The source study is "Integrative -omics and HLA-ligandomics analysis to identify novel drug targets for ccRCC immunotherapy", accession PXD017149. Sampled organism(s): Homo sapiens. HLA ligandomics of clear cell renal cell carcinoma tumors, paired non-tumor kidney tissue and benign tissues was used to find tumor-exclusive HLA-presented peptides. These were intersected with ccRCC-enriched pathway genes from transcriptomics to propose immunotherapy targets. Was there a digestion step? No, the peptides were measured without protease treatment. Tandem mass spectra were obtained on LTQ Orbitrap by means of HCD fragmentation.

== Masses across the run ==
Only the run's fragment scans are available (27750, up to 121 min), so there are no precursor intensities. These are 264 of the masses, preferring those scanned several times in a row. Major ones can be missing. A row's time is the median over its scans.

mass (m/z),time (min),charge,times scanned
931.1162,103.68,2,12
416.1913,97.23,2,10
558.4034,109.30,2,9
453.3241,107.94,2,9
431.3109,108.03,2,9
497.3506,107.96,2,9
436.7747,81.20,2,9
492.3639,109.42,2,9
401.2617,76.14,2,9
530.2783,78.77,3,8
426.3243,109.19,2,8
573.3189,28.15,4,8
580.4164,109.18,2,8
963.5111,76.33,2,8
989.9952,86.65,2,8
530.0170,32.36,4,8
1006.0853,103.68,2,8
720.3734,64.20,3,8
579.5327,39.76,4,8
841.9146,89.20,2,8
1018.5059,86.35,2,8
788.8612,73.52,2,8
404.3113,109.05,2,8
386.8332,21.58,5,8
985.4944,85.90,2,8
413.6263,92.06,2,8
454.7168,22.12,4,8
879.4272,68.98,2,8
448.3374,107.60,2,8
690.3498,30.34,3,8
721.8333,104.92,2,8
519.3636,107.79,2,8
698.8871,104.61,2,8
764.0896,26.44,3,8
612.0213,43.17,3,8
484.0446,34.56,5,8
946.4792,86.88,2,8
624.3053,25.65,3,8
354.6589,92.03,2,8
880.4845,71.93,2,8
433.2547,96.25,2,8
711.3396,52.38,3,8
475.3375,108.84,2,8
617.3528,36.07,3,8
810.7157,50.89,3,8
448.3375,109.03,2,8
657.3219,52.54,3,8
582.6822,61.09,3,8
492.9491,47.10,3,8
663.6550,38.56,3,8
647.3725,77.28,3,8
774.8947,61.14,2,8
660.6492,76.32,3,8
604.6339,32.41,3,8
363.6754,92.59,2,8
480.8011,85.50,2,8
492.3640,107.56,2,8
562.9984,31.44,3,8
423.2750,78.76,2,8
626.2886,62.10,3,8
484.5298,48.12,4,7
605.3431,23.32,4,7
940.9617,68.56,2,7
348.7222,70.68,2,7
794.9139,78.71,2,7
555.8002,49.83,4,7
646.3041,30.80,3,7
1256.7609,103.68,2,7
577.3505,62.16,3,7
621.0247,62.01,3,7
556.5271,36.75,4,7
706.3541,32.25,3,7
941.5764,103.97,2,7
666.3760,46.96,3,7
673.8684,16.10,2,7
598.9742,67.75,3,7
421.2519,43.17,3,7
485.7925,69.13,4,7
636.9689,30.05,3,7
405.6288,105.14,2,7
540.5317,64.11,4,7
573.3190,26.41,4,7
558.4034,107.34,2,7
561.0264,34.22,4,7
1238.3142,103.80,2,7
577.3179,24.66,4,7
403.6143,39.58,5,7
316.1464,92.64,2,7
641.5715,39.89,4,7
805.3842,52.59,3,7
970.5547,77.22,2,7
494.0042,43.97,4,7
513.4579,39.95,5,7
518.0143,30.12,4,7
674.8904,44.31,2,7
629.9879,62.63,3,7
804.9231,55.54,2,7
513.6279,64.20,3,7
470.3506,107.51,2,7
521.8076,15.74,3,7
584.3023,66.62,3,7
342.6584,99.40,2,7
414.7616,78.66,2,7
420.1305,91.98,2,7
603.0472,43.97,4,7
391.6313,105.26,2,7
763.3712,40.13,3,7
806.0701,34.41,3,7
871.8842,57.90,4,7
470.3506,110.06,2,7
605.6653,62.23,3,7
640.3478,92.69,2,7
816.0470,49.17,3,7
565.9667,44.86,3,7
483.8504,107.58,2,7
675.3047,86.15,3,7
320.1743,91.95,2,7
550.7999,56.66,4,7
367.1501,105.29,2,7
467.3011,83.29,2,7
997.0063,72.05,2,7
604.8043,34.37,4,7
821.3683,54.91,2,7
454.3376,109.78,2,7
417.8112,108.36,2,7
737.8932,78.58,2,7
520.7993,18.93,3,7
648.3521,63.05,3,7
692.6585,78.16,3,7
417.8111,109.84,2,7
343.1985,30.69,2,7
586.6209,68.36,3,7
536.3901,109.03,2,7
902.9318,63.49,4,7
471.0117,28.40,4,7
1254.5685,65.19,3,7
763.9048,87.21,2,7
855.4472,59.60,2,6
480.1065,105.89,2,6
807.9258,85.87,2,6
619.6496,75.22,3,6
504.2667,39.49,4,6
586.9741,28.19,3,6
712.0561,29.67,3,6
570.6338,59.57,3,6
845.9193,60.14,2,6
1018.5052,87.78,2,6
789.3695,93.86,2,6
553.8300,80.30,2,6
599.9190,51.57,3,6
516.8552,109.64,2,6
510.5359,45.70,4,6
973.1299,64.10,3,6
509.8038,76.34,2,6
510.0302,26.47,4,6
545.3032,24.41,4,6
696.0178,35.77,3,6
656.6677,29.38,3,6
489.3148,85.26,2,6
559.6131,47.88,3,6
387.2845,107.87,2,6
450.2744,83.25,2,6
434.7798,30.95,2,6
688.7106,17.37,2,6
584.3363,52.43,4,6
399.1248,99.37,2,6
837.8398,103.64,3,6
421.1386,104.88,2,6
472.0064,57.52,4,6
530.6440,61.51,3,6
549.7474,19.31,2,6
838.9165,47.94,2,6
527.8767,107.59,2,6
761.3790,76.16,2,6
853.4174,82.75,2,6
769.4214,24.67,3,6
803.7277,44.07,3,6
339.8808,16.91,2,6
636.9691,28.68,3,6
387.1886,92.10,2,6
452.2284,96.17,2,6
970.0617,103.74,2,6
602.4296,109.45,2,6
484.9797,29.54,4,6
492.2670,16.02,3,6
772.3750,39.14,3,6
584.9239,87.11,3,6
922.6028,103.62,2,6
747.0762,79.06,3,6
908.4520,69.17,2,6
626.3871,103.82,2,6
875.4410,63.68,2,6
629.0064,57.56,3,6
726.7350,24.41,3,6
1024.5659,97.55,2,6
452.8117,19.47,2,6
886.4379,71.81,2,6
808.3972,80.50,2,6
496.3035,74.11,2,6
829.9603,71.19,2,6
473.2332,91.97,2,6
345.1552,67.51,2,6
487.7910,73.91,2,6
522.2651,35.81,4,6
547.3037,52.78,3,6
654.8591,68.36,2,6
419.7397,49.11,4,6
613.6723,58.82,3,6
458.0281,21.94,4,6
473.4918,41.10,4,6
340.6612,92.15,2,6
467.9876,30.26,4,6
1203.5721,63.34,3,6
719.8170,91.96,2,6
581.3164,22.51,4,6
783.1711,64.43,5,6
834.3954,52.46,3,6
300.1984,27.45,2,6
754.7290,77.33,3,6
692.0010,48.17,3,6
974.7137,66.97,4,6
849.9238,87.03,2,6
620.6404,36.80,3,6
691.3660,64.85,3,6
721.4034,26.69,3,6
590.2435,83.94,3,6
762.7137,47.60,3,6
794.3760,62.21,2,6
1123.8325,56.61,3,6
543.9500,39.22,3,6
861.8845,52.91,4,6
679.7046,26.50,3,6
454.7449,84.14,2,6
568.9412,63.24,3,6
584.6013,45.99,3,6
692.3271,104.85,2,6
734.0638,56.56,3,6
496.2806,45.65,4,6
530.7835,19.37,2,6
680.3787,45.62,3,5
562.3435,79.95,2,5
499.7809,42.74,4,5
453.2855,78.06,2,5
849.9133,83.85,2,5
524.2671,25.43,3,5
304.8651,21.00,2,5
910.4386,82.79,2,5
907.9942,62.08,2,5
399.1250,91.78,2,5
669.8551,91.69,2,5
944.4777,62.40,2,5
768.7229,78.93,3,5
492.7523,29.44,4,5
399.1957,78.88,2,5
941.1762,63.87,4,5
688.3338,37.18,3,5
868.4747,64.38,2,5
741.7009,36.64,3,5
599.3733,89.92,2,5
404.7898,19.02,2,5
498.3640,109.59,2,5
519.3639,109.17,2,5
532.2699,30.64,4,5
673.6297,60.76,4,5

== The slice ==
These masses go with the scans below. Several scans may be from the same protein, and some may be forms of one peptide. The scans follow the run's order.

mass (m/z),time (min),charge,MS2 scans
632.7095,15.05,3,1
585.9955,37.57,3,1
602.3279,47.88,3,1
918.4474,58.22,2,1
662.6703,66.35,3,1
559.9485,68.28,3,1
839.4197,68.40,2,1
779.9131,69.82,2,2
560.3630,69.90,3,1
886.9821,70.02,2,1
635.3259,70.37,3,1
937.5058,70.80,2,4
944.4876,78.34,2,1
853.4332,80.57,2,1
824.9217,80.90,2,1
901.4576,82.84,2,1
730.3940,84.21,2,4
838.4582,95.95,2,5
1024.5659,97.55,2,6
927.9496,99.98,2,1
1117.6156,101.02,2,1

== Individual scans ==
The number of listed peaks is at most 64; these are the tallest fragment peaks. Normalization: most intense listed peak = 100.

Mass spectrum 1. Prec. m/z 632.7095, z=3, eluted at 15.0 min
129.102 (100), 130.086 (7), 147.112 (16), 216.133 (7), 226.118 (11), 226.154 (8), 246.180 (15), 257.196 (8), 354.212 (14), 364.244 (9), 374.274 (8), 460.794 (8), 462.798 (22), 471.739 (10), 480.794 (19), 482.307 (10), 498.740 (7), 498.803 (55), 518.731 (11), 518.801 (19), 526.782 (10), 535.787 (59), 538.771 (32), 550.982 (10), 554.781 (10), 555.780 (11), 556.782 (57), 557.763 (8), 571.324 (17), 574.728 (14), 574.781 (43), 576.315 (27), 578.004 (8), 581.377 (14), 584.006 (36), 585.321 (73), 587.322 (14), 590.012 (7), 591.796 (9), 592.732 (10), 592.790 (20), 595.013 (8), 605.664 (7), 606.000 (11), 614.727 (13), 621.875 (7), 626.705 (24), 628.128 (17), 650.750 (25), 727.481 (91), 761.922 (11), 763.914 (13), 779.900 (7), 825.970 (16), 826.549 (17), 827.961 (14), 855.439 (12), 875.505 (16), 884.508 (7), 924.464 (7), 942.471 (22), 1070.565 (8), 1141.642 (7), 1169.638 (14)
Rank 1: SGKRSAPGGGSKVPQKKVK, 0.90
Fragment assignments:
147.112,y1
246.180,y2
374.274,y3
727.481,y6
364.244,y6++
826.549,y7
587.322,b6
855.439,b10
942.471,b11
471.739,b11++
1070.565,b12
535.787,b12++
1169.638,b13
585.321,b13++
761.922,b16++
825.970,b17++
875.505,b18++
129.102,y1-H2O
130.086,y1-NH3
924.464,b11-H2O
526.782,b12-H2O++
576.315,b13-H2O++
1141.642,a13
626.705,precursor-H2O+++
226.118,internal APG
354.212,internal PQK
482.307,internal PQKK
581.377,internal PQKKV

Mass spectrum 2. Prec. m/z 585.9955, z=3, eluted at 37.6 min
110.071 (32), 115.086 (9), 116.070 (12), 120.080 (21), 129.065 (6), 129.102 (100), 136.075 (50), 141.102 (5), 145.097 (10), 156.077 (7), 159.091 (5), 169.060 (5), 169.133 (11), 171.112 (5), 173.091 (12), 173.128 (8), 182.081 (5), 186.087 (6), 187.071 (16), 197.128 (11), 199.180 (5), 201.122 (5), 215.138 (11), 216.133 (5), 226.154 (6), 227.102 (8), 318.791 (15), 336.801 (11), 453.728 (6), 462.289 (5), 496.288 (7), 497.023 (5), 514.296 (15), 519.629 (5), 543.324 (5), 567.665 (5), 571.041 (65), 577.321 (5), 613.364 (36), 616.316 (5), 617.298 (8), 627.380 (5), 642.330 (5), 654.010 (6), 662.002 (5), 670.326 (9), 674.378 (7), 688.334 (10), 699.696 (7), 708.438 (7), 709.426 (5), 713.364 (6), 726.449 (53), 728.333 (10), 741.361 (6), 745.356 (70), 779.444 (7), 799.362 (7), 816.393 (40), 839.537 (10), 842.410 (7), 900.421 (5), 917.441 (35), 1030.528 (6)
Rank 1: ANSKLVIITAGARQQEG, 0.99
Fragment assignments:
617.298,y5
688.334,y6
745.356,y7
816.393,y8
917.441,y9
1030.528,y10
186.087,b2
514.296,b5
613.364,b6
726.449,b7
839.537,b8
187.071,y2-H2O
670.326,y6-H2O
728.333,y7-NH3
799.362,y8-NH3
900.421,y9-NH3
169.060,b2-NH3
496.288,b5-H2O
708.438,b7-H2O
709.426,b7-NH3
129.065,internal AG
145.097,internal TA-CO
173.091,internal TA
197.128,internal IT-H2O
215.138,internal IT
216.133,internal SK

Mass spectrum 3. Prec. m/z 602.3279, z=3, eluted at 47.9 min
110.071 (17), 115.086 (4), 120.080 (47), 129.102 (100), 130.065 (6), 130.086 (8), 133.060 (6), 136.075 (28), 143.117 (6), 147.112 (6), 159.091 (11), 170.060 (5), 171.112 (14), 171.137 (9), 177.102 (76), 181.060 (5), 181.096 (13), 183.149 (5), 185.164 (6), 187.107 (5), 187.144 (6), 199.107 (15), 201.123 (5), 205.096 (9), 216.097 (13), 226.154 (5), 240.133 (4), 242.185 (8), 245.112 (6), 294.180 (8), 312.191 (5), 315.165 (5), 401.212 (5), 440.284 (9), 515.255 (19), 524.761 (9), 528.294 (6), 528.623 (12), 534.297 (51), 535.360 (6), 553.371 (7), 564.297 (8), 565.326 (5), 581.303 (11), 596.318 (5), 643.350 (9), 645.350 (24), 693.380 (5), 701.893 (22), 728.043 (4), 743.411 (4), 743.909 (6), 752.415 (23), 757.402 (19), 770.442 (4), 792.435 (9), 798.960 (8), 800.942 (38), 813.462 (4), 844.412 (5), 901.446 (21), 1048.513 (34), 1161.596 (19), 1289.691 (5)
Rank 1: GFPTIKIFGSNKNRPE, 0.99
Fragment assignments:
245.112,y2
401.212,y3
515.255,y4
643.350,y5
901.446,y8
1048.513,y9
524.761,y9++
1161.596,y10
581.303,y10++
1289.691,y11
645.350,y11++
701.893,y12++
752.415,y13++
800.942,y14++
534.297,y14+++
205.096,b2
693.380,y12-NH3++
743.411,y13-H2O++
743.909,y13-NH3++
792.435,y14-NH3++
177.102,a2
596.318,precursor-H2O+++
171.112,internal PT-CO
181.096,internal PT-H2O
199.107,internal PT
242.185,internal IK
294.180,internal PTI-H2O
312.191,internal PTI
440.284,internal PTIK
553.371,internal PTIKI
120.080,immonium F

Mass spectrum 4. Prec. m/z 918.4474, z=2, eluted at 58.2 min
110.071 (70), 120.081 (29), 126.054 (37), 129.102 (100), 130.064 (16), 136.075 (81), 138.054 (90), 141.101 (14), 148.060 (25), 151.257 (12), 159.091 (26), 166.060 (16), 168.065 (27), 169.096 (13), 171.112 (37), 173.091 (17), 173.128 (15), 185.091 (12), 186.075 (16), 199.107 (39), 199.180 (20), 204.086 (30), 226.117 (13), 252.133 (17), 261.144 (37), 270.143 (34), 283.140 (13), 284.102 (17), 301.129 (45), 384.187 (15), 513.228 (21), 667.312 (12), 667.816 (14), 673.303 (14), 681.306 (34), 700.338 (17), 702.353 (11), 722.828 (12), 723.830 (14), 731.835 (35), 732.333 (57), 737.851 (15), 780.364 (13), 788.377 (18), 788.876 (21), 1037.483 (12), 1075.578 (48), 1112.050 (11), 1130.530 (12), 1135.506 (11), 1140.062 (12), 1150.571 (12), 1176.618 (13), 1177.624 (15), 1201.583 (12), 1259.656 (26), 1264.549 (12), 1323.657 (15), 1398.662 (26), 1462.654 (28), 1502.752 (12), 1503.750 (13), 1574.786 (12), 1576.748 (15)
Rank 1: TPANEM(+15.99)TPTRFAEIIE, 0.99
Fragment assignments:
148.060,y1
261.144,y2
1075.578,y9
1176.618,y10
1323.657,y11
199.107,b2
270.143,b3
384.187,b4
513.228,b5
667.312,b12++
1462.654,b13
731.835,b13++
788.377,b14++
1259.656,y11-CH4SO
1502.752,y13-CH4SO
252.133,b3-H2O
1398.662,b13-CH4SO
722.828,b13-H2O++
171.112,a2
283.140,internal PAN
702.353,internal PTRFAE
120.081,immonium F
667.816,b12++ isotope
732.333,b13++ isotope
788.876,b14++ isotope
1177.624,y10 isotope
1503.750,y13-CH4SO isotope

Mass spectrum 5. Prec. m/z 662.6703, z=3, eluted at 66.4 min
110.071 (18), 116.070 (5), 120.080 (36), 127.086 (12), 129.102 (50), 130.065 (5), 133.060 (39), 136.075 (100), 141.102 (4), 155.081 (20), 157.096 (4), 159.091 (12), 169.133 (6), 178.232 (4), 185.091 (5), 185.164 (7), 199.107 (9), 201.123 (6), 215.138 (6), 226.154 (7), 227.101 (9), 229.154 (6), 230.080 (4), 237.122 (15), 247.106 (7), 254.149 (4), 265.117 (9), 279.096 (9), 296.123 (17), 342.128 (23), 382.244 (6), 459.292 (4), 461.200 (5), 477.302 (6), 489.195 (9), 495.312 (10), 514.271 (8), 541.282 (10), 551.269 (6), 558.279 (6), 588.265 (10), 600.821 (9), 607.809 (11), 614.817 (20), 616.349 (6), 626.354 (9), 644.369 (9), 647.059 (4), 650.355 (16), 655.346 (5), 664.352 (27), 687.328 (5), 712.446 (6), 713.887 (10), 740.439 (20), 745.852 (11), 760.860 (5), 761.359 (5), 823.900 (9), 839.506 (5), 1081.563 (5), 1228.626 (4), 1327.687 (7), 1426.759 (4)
Rank 1: RNKDLLPEDFVVYTYN, 0.99
Fragment assignments:
133.060,y1
296.123,y2
514.271,b4
740.439,b6
1081.563,b9
541.282,b9++
1228.626,b10
614.817,b10++
1327.687,b11
664.352,b11++
1426.759,b12
713.887,b12++
279.096,y2-NH3
655.346,b11-H2O++
712.446,a6
199.107,internal PE-CO
227.101,internal PE
237.122,internal YT-CO
247.106,internal YT-H2O
265.117,internal YT
342.128,internal PED
489.195,internal PEDF
588.265,internal PEDFV
687.328,internal PEDFVV
120.080,immonium F
136.075,immonium Y

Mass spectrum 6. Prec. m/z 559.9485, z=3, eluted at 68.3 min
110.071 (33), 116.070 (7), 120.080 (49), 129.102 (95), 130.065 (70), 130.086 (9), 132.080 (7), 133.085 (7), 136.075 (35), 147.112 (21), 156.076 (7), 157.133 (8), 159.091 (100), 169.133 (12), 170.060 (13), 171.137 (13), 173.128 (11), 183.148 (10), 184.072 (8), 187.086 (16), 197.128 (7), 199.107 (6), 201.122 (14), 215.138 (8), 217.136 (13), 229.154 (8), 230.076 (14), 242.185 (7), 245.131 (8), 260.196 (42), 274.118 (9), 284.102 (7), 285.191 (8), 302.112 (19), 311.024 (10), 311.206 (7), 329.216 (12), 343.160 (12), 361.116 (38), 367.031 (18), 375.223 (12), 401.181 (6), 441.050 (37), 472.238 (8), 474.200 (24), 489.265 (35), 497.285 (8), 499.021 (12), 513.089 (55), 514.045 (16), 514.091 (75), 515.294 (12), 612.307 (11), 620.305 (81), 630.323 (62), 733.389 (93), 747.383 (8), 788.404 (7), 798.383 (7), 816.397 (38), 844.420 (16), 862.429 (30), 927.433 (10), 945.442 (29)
Rank 1: KTVWDWELMNDIK, 0.99
Fragment assignments:
147.112,y1
260.196,y2
375.223,y3
489.265,y4
620.305,y5
733.389,y6
862.429,y7
329.216,b3
515.294,b4
630.323,b5
816.397,b6
945.442,b7
129.102,y1-H2O
130.086,y1-NH3
242.185,y2-H2O
472.238,y4-NH3
844.420,y7-H2O
311.206,b3-H2O
497.285,b4-H2O
612.307,b5-H2O
798.383,b6-H2O
927.433,b7-H2O
788.404,a6
173.128,internal TV-CO
201.122,internal TV
217.136,internal LM-CO
230.076,internal ND
245.131,internal LM
274.118,internal WD-CO
302.112,internal WD
343.160,internal NDI
361.116,internal MND
401.181,internal VWD
474.200,internal LMND
159.091,immonium W

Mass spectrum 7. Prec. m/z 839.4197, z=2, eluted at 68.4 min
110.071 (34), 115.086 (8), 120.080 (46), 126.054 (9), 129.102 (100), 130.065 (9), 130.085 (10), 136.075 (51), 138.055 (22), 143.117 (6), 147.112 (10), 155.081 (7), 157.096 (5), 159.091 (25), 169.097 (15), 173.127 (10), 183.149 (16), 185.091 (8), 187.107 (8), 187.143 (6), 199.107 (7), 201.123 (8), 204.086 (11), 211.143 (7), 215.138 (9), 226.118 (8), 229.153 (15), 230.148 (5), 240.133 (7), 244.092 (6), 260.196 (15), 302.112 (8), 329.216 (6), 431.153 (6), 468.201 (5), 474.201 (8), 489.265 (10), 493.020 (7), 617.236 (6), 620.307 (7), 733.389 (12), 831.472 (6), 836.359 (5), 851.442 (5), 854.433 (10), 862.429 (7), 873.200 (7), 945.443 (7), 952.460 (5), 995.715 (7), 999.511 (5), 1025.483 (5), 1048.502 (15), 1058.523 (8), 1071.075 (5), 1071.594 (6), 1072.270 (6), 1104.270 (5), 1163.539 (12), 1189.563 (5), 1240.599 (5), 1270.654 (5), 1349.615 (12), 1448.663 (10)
The same neutral mass as scan 6, in a different charge state and at about the same time. Recurring here: scan 6's b3, b7, y1, y2, y4, y5, y6 and y7.
Rank 1: KTVWDWELMNDIK, 0.99
Fragment assignments:
147.112,y1
260.196,y2
489.265,y4
620.307,y5
733.389,y6
862.429,y7
1048.502,y8
1163.539,y9
1349.615,y10
1448.663,y11
230.148,b2
329.216,b3
945.443,b7
1058.523,b8
1189.563,b9
129.102,y1-H2O
130.085,y1-NH3
431.153,internal DWE
474.201,internal LMND
617.236,internal WDWE
159.091,immonium W

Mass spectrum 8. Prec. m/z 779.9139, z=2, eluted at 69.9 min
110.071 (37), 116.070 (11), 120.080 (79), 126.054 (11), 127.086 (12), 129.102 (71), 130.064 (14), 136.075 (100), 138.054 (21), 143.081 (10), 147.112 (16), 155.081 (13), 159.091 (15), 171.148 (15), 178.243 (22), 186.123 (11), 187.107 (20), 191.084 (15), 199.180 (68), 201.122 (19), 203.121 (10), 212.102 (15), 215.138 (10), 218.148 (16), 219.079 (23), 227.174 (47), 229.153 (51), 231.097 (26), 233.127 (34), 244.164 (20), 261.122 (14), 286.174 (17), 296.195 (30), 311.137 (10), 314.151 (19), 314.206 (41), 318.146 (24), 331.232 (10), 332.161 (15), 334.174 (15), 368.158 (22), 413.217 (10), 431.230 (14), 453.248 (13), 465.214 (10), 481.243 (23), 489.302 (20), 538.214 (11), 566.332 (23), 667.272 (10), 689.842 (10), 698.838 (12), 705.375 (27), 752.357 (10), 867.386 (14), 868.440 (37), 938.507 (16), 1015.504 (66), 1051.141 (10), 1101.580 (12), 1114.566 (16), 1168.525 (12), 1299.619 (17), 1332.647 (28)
Rank 1: ILSMVFYTDSAIAK, 0.99
Fragment assignments:
147.112,y1
218.148,y2
331.232,y3
489.302,y5
705.375,y7
868.440,y8
1015.504,y9
1114.566,y10
1332.647,y12
227.174,b2
314.206,b3
129.102,y1-H2O
201.122,y2-NH3
296.195,b3-H2O
199.180,a2
191.084,internal SM-CO
219.079,internal SM
311.137,internal FY
314.151,internal LSM-H2O
318.146,internal SMV
332.161,internal LSM
431.230,internal LSMV
465.214,internal SMVF
120.080,immonium F
136.075,immonium Y

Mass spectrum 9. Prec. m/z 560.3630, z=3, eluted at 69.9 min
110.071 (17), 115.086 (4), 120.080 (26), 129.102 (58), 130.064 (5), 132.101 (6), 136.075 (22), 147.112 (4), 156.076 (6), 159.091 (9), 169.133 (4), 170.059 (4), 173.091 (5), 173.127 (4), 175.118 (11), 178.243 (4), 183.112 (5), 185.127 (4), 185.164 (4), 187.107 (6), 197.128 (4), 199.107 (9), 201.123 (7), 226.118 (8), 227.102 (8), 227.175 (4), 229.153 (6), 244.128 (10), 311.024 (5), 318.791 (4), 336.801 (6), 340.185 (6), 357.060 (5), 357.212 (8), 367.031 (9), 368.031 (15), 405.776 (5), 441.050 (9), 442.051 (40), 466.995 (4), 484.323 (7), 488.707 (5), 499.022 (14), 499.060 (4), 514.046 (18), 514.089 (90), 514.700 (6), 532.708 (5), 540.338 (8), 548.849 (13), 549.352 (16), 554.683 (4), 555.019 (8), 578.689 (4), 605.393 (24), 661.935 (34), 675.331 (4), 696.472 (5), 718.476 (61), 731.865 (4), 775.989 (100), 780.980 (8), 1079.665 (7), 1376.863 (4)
Rank 1: KDIILPFRVIPLVR, 0.99
Fragment assignments:
175.118,y1
484.323,y4
696.472,y6
548.849,y9++
605.393,y10++
661.935,y11++
718.476,y12++
775.989,y13++
244.128,b2
357.212,b3
1079.665,y9-NH3
540.338,y9-NH3++
226.118,b2-H2O
227.102,b2-NH3
340.185,b3-NH3
554.683,precursor-NH3+++
227.175,internal II
120.080,immonium F
549.352,y9++ isotope
555.019,precursor-NH3+++ isotope

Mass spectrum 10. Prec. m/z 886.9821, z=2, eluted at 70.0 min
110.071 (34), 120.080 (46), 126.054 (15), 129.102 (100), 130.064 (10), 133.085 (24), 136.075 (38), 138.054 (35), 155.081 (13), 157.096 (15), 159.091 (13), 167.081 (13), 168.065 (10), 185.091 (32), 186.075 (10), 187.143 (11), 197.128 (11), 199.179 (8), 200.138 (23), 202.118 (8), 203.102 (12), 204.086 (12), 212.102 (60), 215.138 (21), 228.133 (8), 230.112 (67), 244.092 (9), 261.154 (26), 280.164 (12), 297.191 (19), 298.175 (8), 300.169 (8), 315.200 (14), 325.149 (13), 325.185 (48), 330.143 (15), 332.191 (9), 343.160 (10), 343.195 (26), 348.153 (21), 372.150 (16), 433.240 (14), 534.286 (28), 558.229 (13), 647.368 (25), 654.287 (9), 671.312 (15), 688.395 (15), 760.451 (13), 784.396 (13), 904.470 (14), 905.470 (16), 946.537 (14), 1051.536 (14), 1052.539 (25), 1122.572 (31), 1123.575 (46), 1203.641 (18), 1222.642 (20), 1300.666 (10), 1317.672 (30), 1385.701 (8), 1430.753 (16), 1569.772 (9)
Rank 1: GATLINEQWLLTTAKN, 0.99
Fragment assignments:
261.154,y2
332.191,y3
433.240,y4
534.286,y5
647.368,y6
760.451,y7
946.537,y8
1203.641,y10
1317.672,y11
1430.753,y12
230.112,b3
343.195,b4
212.102,b3-H2O
325.185,b4-H2O
1222.642,b11-NH3
202.118,a3
315.200,a4
372.150,internal NEQ
558.229,internal NEQW
159.091,immonium W
Likely interfering peptide: TTPSYVAFTDTERLIG, 2+, precursor 885.95. Ions: b2 203.102, y6 688.395, y8 904.470, y9 1051.536, y10 1122.572

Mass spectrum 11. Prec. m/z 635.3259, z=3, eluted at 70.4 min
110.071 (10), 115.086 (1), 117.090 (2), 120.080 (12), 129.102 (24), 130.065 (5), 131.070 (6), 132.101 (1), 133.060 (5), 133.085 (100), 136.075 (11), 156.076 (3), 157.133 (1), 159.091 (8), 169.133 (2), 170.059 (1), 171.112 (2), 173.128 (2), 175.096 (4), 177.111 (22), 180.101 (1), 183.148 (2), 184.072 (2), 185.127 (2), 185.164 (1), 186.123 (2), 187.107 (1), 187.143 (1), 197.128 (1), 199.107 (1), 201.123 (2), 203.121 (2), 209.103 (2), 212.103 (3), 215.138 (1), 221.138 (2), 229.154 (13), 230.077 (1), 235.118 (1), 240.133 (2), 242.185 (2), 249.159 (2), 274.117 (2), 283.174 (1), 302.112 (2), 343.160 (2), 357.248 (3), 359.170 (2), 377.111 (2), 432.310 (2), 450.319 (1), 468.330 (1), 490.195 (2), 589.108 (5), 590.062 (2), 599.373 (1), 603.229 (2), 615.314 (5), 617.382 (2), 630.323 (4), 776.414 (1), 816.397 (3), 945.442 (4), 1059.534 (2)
Compared with scan 6, the neutral mass is about 226.13 Da heavier. Shared peaks include that scan's b5, b6 and b7.
Rank 1: KTVWDWELM(+15.99)NDIKPI, 0.90
Fragment assignments:
132.101,y1
229.154,y2
357.248,y3
630.323,b5
816.397,b6
945.442,b7
159.091,immonium W

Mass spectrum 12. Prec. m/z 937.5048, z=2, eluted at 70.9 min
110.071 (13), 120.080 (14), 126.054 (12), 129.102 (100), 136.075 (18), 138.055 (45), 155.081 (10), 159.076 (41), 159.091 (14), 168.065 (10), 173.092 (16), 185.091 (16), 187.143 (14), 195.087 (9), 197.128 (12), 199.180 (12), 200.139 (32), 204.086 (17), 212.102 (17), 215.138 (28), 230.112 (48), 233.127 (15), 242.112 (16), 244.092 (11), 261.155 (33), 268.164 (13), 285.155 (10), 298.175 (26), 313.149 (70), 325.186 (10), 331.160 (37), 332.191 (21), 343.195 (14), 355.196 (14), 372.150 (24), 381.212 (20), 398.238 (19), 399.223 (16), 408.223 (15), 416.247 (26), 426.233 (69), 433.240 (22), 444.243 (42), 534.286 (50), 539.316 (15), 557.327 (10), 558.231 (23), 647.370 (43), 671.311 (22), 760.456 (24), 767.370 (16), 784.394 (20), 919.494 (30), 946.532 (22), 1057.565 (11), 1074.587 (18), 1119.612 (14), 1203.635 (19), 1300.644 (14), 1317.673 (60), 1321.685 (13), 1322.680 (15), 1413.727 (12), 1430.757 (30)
Against scan 10, this peptide measures about 101.05 Da heavier. The peaks in common include that scan's y4, y5, y6, y7, y8, y10, y11 and y12. Moved by the same mass: scan 10's b3 to 331.160 (b4 here), b4 to 444.243 (b5 here).
Rank 1: TGATLINEQWLLTTAKN, 0.99
Fragment assignments:
261.155,y2
332.191,y3
433.240,y4
534.286,y5
647.370,y6
760.456,y7
946.532,y8
1074.587,y9
1203.635,y10
1317.673,y11
1430.757,y12
159.076,b2
230.112,b3
331.160,b4
444.243,b5
557.327,b6
1057.565,y9-NH3
1300.644,y11-NH3
1413.727,y12-NH3
212.102,b3-H2O
313.149,b4-H2O
426.233,b5-H2O
539.316,b6-H2O
416.247,a5
155.081,internal AT-H2O
173.092,internal AT
187.143,internal TL-CO
197.128,internal TL-H2O
200.139,internal AK
215.138,internal TL
244.092,internal NE
343.195,internal GATL
372.150,internal NEQ
558.231,internal NEQW
159.091,immonium W

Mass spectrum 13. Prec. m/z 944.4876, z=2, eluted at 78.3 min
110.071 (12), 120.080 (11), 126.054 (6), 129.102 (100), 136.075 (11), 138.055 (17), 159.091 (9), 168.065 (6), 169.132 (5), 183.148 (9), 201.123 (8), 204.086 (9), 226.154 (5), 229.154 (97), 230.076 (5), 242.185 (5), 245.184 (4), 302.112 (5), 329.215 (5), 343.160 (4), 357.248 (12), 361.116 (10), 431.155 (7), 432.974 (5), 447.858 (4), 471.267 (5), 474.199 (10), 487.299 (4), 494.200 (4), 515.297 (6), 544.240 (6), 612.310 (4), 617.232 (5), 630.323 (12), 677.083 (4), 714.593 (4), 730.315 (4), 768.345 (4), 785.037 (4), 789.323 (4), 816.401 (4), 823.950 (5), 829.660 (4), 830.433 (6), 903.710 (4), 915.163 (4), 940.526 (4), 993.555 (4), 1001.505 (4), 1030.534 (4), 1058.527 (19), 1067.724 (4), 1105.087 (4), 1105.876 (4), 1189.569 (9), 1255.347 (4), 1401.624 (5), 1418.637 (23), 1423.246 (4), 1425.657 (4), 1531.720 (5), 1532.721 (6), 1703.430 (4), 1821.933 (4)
Compared with scan 11, this peptide measures about 16.00 Da lighter. The peaks in common include scan 11's b5, b6, y2 and y3.
Rank 1: KTVWDWELMNDIKPI, 0.99
Fragment assignments:
229.154,y2
357.248,y3
830.433,y7
329.215,b3
515.297,b4
630.323,b5
816.401,b6
1058.527,b8
1189.569,b9
1418.637,b11
1531.720,b12
612.310,b5-H2O
487.299,a4
1030.534,a8
343.160,internal NDI
361.116,internal MND
431.155,internal DWE
474.199,internal LMND
544.240,internal DWEL
617.232,internal WDWE
159.091,immonium W
1532.721,b12 isotope

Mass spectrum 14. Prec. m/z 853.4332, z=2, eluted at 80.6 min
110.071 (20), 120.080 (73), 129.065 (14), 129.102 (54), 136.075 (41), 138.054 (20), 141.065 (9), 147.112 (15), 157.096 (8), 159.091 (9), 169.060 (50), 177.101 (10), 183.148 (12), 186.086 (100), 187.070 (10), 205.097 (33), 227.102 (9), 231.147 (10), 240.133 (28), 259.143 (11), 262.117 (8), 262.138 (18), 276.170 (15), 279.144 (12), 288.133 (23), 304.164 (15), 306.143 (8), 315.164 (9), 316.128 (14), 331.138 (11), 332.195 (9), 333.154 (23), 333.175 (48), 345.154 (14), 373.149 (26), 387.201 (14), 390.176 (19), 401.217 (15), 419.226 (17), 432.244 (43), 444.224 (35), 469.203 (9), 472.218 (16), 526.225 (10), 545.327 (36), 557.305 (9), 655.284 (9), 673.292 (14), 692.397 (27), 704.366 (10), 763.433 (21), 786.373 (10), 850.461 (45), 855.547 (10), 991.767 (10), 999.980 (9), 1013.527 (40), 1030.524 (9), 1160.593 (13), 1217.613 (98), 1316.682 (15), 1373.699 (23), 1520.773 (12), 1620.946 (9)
Rank 1: GQFGVGFYSAFLVADK, 0.99
Fragment assignments:
147.112,y1
262.138,y2
333.175,y3
432.244,y4
545.327,y5
692.397,y6
763.433,y7
850.461,y8
1013.527,y9
1160.593,y10
1217.613,y11
1316.682,y12
1520.773,y14
186.086,b2
333.154,b3
390.176,b4
129.102,y1-H2O
315.164,y3-H2O
169.060,b2-NH3
316.128,b3-NH3
373.149,b4-NH3
472.218,b5-NH3
157.096,internal GV
177.101,internal FG-CO
187.070,internal AD
205.097,internal FG
288.133,internal SAF-H2O
304.164,internal FGV
306.143,internal SAF
332.195,internal AFL
419.226,internal SAFL
469.203,internal FYSA
120.080,immonium F
136.075,immonium Y

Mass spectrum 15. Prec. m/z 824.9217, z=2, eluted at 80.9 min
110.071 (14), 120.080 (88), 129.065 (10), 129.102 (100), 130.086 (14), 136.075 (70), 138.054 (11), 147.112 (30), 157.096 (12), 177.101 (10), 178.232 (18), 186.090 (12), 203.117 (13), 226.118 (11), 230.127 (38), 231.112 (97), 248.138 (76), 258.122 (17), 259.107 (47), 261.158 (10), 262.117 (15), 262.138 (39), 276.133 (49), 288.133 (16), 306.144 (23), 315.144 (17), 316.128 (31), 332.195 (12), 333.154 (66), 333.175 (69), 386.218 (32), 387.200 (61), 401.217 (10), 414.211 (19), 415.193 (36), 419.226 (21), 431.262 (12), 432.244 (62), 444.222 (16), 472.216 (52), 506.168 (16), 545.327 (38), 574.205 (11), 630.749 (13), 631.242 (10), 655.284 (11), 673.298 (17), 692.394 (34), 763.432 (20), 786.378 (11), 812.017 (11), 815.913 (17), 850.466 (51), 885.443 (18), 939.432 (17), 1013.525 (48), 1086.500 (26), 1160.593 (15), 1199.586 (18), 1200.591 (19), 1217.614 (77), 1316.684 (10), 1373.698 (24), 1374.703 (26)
Compared with scan 14, the neutral mass is about 57.02 Da lighter. Shared peaks include scan 14's y3, y4, y5, y6, y7, y8, y9 and y10. Moved by the same mass: scan 14's b3 to 276.133 (b2 here), b4 to 333.154 (b3 here).
Rank 1: QFGVGFYSAFLVADK, 0.99
Fragment assignments:
147.112,y1
262.138,y2
333.175,y3
432.244,y4
545.327,y5
692.394,y6
763.432,y7
850.466,y8
1013.525,y9
1160.593,y10
1373.698,y13
276.133,b2
333.154,b3
129.102,y1-H2O
130.086,y1-NH3
258.122,b2-H2O
259.107,b2-NH3
315.144,b3-H2O
316.128,b3-NH3
414.211,b4-H2O
415.193,b4-NH3
472.216,b5-NH3
939.432,b9-H2O
1086.500,b10-H2O
1199.586,b11-H2O
248.138,a2
815.913,precursor-H2O++
157.096,internal GV
261.158,internal FL
288.133,internal SAF-H2O
306.144,internal SAF
332.195,internal AFL
419.226,internal SAFL
431.262,internal AFLV
120.080,immonium F
136.075,immonium Y
1200.591,b11-H2O isotope
1374.703,y13 isotope

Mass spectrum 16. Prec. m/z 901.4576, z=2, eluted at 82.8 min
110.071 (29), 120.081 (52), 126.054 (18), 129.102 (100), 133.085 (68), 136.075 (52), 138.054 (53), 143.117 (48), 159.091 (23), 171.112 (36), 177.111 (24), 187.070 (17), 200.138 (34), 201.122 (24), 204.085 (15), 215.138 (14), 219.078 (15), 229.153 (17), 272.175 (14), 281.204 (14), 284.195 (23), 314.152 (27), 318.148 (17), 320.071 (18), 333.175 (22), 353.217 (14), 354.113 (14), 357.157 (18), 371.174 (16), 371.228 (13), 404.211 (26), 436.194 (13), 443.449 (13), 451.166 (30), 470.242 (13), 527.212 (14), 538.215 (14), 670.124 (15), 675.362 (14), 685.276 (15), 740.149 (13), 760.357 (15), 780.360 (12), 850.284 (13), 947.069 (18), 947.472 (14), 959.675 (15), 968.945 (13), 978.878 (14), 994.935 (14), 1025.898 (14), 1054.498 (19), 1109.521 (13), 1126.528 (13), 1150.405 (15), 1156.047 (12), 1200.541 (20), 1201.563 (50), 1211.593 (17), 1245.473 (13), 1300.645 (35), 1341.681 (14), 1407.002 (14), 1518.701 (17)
Rank 1: GILSMVFYTDSAIAKEG, 0.99
Fragment assignments:
333.175,y3
404.211,y4
675.362,y7
1054.498,y10
1201.563,y11
1300.645,y12
1518.701,y14
171.112,b2
284.195,b3
371.228,b4
187.070,y2-H2O
353.217,b4-H2O
1109.521,b10-H2O
143.117,a2
318.148,internal SMV
527.212,internal FYTD
120.081,immonium F
136.075,immonium Y

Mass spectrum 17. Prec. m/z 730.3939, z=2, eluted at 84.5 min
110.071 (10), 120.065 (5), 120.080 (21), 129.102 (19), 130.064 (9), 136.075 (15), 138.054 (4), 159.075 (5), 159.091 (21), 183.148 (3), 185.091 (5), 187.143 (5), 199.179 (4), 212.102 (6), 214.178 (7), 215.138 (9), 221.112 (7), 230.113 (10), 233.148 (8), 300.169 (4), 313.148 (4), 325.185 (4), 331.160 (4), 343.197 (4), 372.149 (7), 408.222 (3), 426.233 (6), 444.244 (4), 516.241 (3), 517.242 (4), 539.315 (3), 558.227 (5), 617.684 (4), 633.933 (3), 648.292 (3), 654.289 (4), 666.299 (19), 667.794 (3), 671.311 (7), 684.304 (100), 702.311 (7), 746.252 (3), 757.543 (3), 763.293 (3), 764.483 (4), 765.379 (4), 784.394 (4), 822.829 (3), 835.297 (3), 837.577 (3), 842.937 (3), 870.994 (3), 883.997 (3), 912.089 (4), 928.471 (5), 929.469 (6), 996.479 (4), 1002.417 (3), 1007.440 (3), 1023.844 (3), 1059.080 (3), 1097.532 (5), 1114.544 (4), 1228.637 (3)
Relative to scan 12, this peptide measures about 414.22 Da lighter. Shared peaks include scan 12's b2, b3, b4 and b5. Shifted by that mass: that scan's y5 to 120.065 (y1 here), y6 to 233.148 (y2 here).
Rank 1: TGATLINEQWLLT, 0.99
Fragment assignments:
120.065,y1
233.148,y2
159.075,b2
230.113,b3
331.160,b4
444.244,b5
928.471,b9
1114.544,b10
215.138,y2-H2O
212.102,b3-H2O
313.148,b4-H2O
426.233,b5-H2O
539.315,b6-H2O
343.197,internal GATL
372.149,internal NEQ
558.227,internal NEQW
159.091,immonium W
929.469,b9 isotope

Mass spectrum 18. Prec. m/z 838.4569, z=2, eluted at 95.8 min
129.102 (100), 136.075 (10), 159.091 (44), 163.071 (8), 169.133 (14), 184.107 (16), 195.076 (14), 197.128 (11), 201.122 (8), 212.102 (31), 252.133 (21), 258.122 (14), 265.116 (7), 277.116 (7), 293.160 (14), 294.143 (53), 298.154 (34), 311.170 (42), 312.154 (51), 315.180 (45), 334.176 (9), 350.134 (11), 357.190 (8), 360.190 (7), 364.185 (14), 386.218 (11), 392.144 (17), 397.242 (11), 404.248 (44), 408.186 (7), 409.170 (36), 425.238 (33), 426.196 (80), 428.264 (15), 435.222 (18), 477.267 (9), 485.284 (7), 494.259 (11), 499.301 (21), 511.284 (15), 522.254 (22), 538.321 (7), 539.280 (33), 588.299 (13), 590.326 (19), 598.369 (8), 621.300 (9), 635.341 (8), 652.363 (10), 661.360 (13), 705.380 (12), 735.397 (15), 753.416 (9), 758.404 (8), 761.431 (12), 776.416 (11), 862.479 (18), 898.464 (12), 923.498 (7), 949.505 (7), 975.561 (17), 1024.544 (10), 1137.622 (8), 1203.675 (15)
Rank 1: NPVDILTYVAWKISG, 0.70; else NPVDILTYVAWKLSG, 0.30
Fragment assignments (first sequence):
163.071,y2
404.248,y4
590.326,y5
661.360,y6
923.498,y8
1024.544,y9
1137.622,y10
212.102,b2
311.170,b3
426.196,b4
539.280,b5
652.363,b6
753.416,b7
195.076,b2-NH3
293.160,b3-H2O
294.143,b3-NH3
408.186,b4-H2O
409.170,b4-NH3
522.254,b5-NH3
635.341,b6-NH3
735.397,b7-H2O
898.464,b8-H2O
184.107,a2
511.284,a5
169.133,internal PV-CO
197.128,internal PV
201.122,internal IS
258.122,internal AW
265.116,internal TY
312.154,internal PVD
315.180,internal WK
334.176,internal YVA
357.190,internal VAW
364.185,internal TYV
386.218,internal AWK
425.238,internal PVDI
428.264,internal WKI
435.222,internal TYVA
477.267,internal LTYV
485.284,internal VAWK
499.301,internal AWKI
538.321,internal PVDIL
136.075,immonium Y
159.091,immonium W

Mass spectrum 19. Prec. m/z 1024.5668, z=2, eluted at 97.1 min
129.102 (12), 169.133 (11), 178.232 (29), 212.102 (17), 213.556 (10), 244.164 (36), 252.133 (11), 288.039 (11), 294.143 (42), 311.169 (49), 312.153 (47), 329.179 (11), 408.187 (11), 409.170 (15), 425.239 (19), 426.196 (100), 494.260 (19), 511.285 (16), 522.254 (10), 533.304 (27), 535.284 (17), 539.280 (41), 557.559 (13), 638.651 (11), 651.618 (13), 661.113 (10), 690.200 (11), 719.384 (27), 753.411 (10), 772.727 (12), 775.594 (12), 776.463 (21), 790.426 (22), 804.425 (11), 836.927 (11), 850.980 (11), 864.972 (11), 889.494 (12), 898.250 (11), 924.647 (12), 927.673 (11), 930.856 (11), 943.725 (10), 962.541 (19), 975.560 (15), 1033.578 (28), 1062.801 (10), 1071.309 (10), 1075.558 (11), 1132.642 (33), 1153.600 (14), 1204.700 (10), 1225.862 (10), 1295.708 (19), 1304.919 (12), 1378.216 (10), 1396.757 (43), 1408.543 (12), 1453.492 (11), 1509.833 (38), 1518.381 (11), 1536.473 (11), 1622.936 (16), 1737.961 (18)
Rank 1: NPVDILTYVAWKISGFPK, 0.70; else NPVDILTYVAWKLSGFPK, 0.30
Fragment assignments (first sequence):
244.164,y2
535.284,y5
776.463,y7
962.541,y8
1033.578,y9
1132.642,y10
1295.708,y11
1396.757,y12
1509.833,y13
1622.936,y14
1737.961,y15
212.102,b2
311.169,b3
426.196,b4
539.280,b5
753.411,b7
129.102,y1-H2O
294.143,b3-NH3
408.187,b4-H2O
409.170,b4-NH3
522.254,b5-NH3
511.285,a5
312.153,internal PVD
425.239,internal PVDI

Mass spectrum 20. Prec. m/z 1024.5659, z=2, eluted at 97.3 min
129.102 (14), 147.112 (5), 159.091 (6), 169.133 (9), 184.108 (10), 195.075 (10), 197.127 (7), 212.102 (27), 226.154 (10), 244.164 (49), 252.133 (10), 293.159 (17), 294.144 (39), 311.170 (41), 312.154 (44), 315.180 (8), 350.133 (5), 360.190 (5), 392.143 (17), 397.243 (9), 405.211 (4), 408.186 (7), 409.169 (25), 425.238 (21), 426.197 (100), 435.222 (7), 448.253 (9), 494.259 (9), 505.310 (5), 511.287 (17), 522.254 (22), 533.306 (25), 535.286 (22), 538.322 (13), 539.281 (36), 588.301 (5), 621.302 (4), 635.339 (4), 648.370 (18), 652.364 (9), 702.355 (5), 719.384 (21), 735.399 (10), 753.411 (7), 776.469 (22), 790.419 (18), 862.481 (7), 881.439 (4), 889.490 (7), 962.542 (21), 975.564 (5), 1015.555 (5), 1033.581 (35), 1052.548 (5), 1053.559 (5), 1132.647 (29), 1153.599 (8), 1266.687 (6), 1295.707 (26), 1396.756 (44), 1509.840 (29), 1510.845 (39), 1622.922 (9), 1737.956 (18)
Rank 1: NPVDILTYVAWKISGFPK, 0.70; else NPVDILTYVAWKLSGFPK, 0.30
Fragment assignments (first sequence):
147.112,y1
244.164,y2
448.253,y4
535.286,y5
648.370,y6
776.469,y7
962.542,y8
1033.581,y9
1132.647,y10
1295.707,y11
1396.756,y12
1509.840,y13
1622.922,y14
1737.956,y15
212.102,b2
311.170,b3
426.197,b4
539.281,b5
652.364,b6
753.411,b7
129.102,y1-H2O
226.154,y2-H2O
195.075,b2-NH3
293.159,b3-H2O
294.144,b3-NH3
408.186,b4-H2O
409.169,b4-NH3
522.254,b5-NH3
635.339,b6-NH3
735.399,b7-H2O
184.108,a2
511.287,a5
169.133,internal PV-CO
197.127,internal PV
312.154,internal PVD
315.180,internal WK
405.211,internal ISGF
425.238,internal PVDI
435.222,internal TYVA
538.322,internal PVDIL
159.091,immonium W
1510.845,y13 isotope

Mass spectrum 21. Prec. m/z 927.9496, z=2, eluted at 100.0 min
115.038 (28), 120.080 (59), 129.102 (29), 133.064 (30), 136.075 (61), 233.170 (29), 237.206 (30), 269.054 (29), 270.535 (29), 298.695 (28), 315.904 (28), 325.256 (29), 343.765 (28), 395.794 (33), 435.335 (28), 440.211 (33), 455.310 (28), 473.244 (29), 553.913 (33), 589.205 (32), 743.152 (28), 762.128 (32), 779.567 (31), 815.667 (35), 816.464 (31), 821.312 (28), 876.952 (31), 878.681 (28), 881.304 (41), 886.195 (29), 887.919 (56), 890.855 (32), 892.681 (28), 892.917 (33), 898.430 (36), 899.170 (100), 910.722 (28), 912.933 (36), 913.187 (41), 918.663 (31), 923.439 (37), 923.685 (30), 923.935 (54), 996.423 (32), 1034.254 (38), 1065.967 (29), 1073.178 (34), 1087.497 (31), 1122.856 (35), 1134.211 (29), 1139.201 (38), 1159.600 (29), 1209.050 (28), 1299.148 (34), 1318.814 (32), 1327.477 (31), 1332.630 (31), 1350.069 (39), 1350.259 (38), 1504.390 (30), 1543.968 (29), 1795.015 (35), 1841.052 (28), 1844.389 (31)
Rank 1: none found

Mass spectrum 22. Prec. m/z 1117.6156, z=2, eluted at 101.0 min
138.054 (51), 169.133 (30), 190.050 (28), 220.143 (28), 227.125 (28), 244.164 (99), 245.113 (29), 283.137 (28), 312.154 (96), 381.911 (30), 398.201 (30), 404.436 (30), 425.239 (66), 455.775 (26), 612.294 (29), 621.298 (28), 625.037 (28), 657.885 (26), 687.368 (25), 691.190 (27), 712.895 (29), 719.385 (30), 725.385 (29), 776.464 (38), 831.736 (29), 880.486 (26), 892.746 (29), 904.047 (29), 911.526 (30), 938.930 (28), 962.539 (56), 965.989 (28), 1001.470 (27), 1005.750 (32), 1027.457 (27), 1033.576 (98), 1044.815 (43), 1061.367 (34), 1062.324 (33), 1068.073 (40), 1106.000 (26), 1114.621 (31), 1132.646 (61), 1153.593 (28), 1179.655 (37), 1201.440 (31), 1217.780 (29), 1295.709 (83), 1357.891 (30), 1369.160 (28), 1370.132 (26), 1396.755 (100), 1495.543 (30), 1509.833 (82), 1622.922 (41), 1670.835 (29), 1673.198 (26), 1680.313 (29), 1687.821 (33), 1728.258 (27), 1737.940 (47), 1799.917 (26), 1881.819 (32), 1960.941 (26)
Rank 1: VSNPVDILTYVAWKISGFPK, 0.99
Fragment assignments:
244.164,y2
776.464,y7
962.539,y8
1033.576,y9
1132.646,y10
1295.709,y11
1396.755,y12
1509.833,y13
1622.922,y14
1737.940,y15
1068.073,y19++
398.201,b4
612.294,b6
725.385,b7
283.137,b3-H2O
312.154,internal PVD
425.239,internal PVDI

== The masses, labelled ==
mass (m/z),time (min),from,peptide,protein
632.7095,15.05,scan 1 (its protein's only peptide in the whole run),SGKRSAPGGGSKVPQKKVK,NPM1 (rests on one peptide)
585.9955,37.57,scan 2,ANSKLVIITAGARQQEG,LDHA
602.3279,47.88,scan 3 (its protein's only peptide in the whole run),GFPTIKIFGSNKNRPE,PDIA6 (rests on one peptide)
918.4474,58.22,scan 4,TPANEM(+15.99)TPTRFAEIIE,LAP3
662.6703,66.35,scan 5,RNKDLLPEDFVVYTYN,ADAM9
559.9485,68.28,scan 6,KTVWDWELMNDIK,HSP90B1
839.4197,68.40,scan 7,KTVWDWELMNDIK,HSP90B1
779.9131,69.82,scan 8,ILSMVFYTDSAIAK,NRP1
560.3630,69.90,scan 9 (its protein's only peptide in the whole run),KDIILPFRVIPLVR,AP2M1 (rests on one peptide)
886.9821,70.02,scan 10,GATLINEQWLLTTAKN,HP (or a close relative)
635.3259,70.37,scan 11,KTVWDWELM(+15.99)NDIKPI,HSP90B1
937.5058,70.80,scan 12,TGATLINEQWLLTTAKN,HP (or a close relative)
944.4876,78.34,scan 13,KTVWDWELMNDIKPI,HSP90B1
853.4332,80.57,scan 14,GQFGVGFYSAFLVADK,HSP90B1
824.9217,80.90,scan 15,QFGVGFYSAFLVADK,HSP90B1
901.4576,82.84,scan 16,GILSMVFYTDSAIAKEG,NRP1
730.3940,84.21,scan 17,TGATLINEQWLLT,HP (or a close relative)
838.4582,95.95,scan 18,NPVDILTYVAWKISG (I or L uncertain),LDHA (or a close relative)
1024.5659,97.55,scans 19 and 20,NPVDILTYVAWKISGFPK (I or L uncertain),LDHA (or a close relative)
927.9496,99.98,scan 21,unknown,-
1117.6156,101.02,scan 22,VSNPVDILTYVAWKISGFPK,LDHA

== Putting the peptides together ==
- Scans 2, 18, 19, 20 and 22: 4 peptides of L-lactate dehydrogenase A chain (LDHA, P00338). These scans cover residues 87-103 and 136-155 of its 332 residues. 2 of the peptides could also come from a close relative.
- Scans 6, 7, 11, 13, 14 and 15: 4 peptides of Endoplasmin (HSP90B1, P14625). These scans cover residues 193-208 and 328-342 of its 803 residues.
- Scans 8 and 16: 2 peptides of Neuropilin-1 (NRP1, O14786). These scans cover residues 241-257 of its 923 residues.
- Scans 10, 12 and 17: 3 peptides of Haptoglobin (HP, P00738). These scans cover residues 187-203 of its 406 residues. Each could also come from a close relative.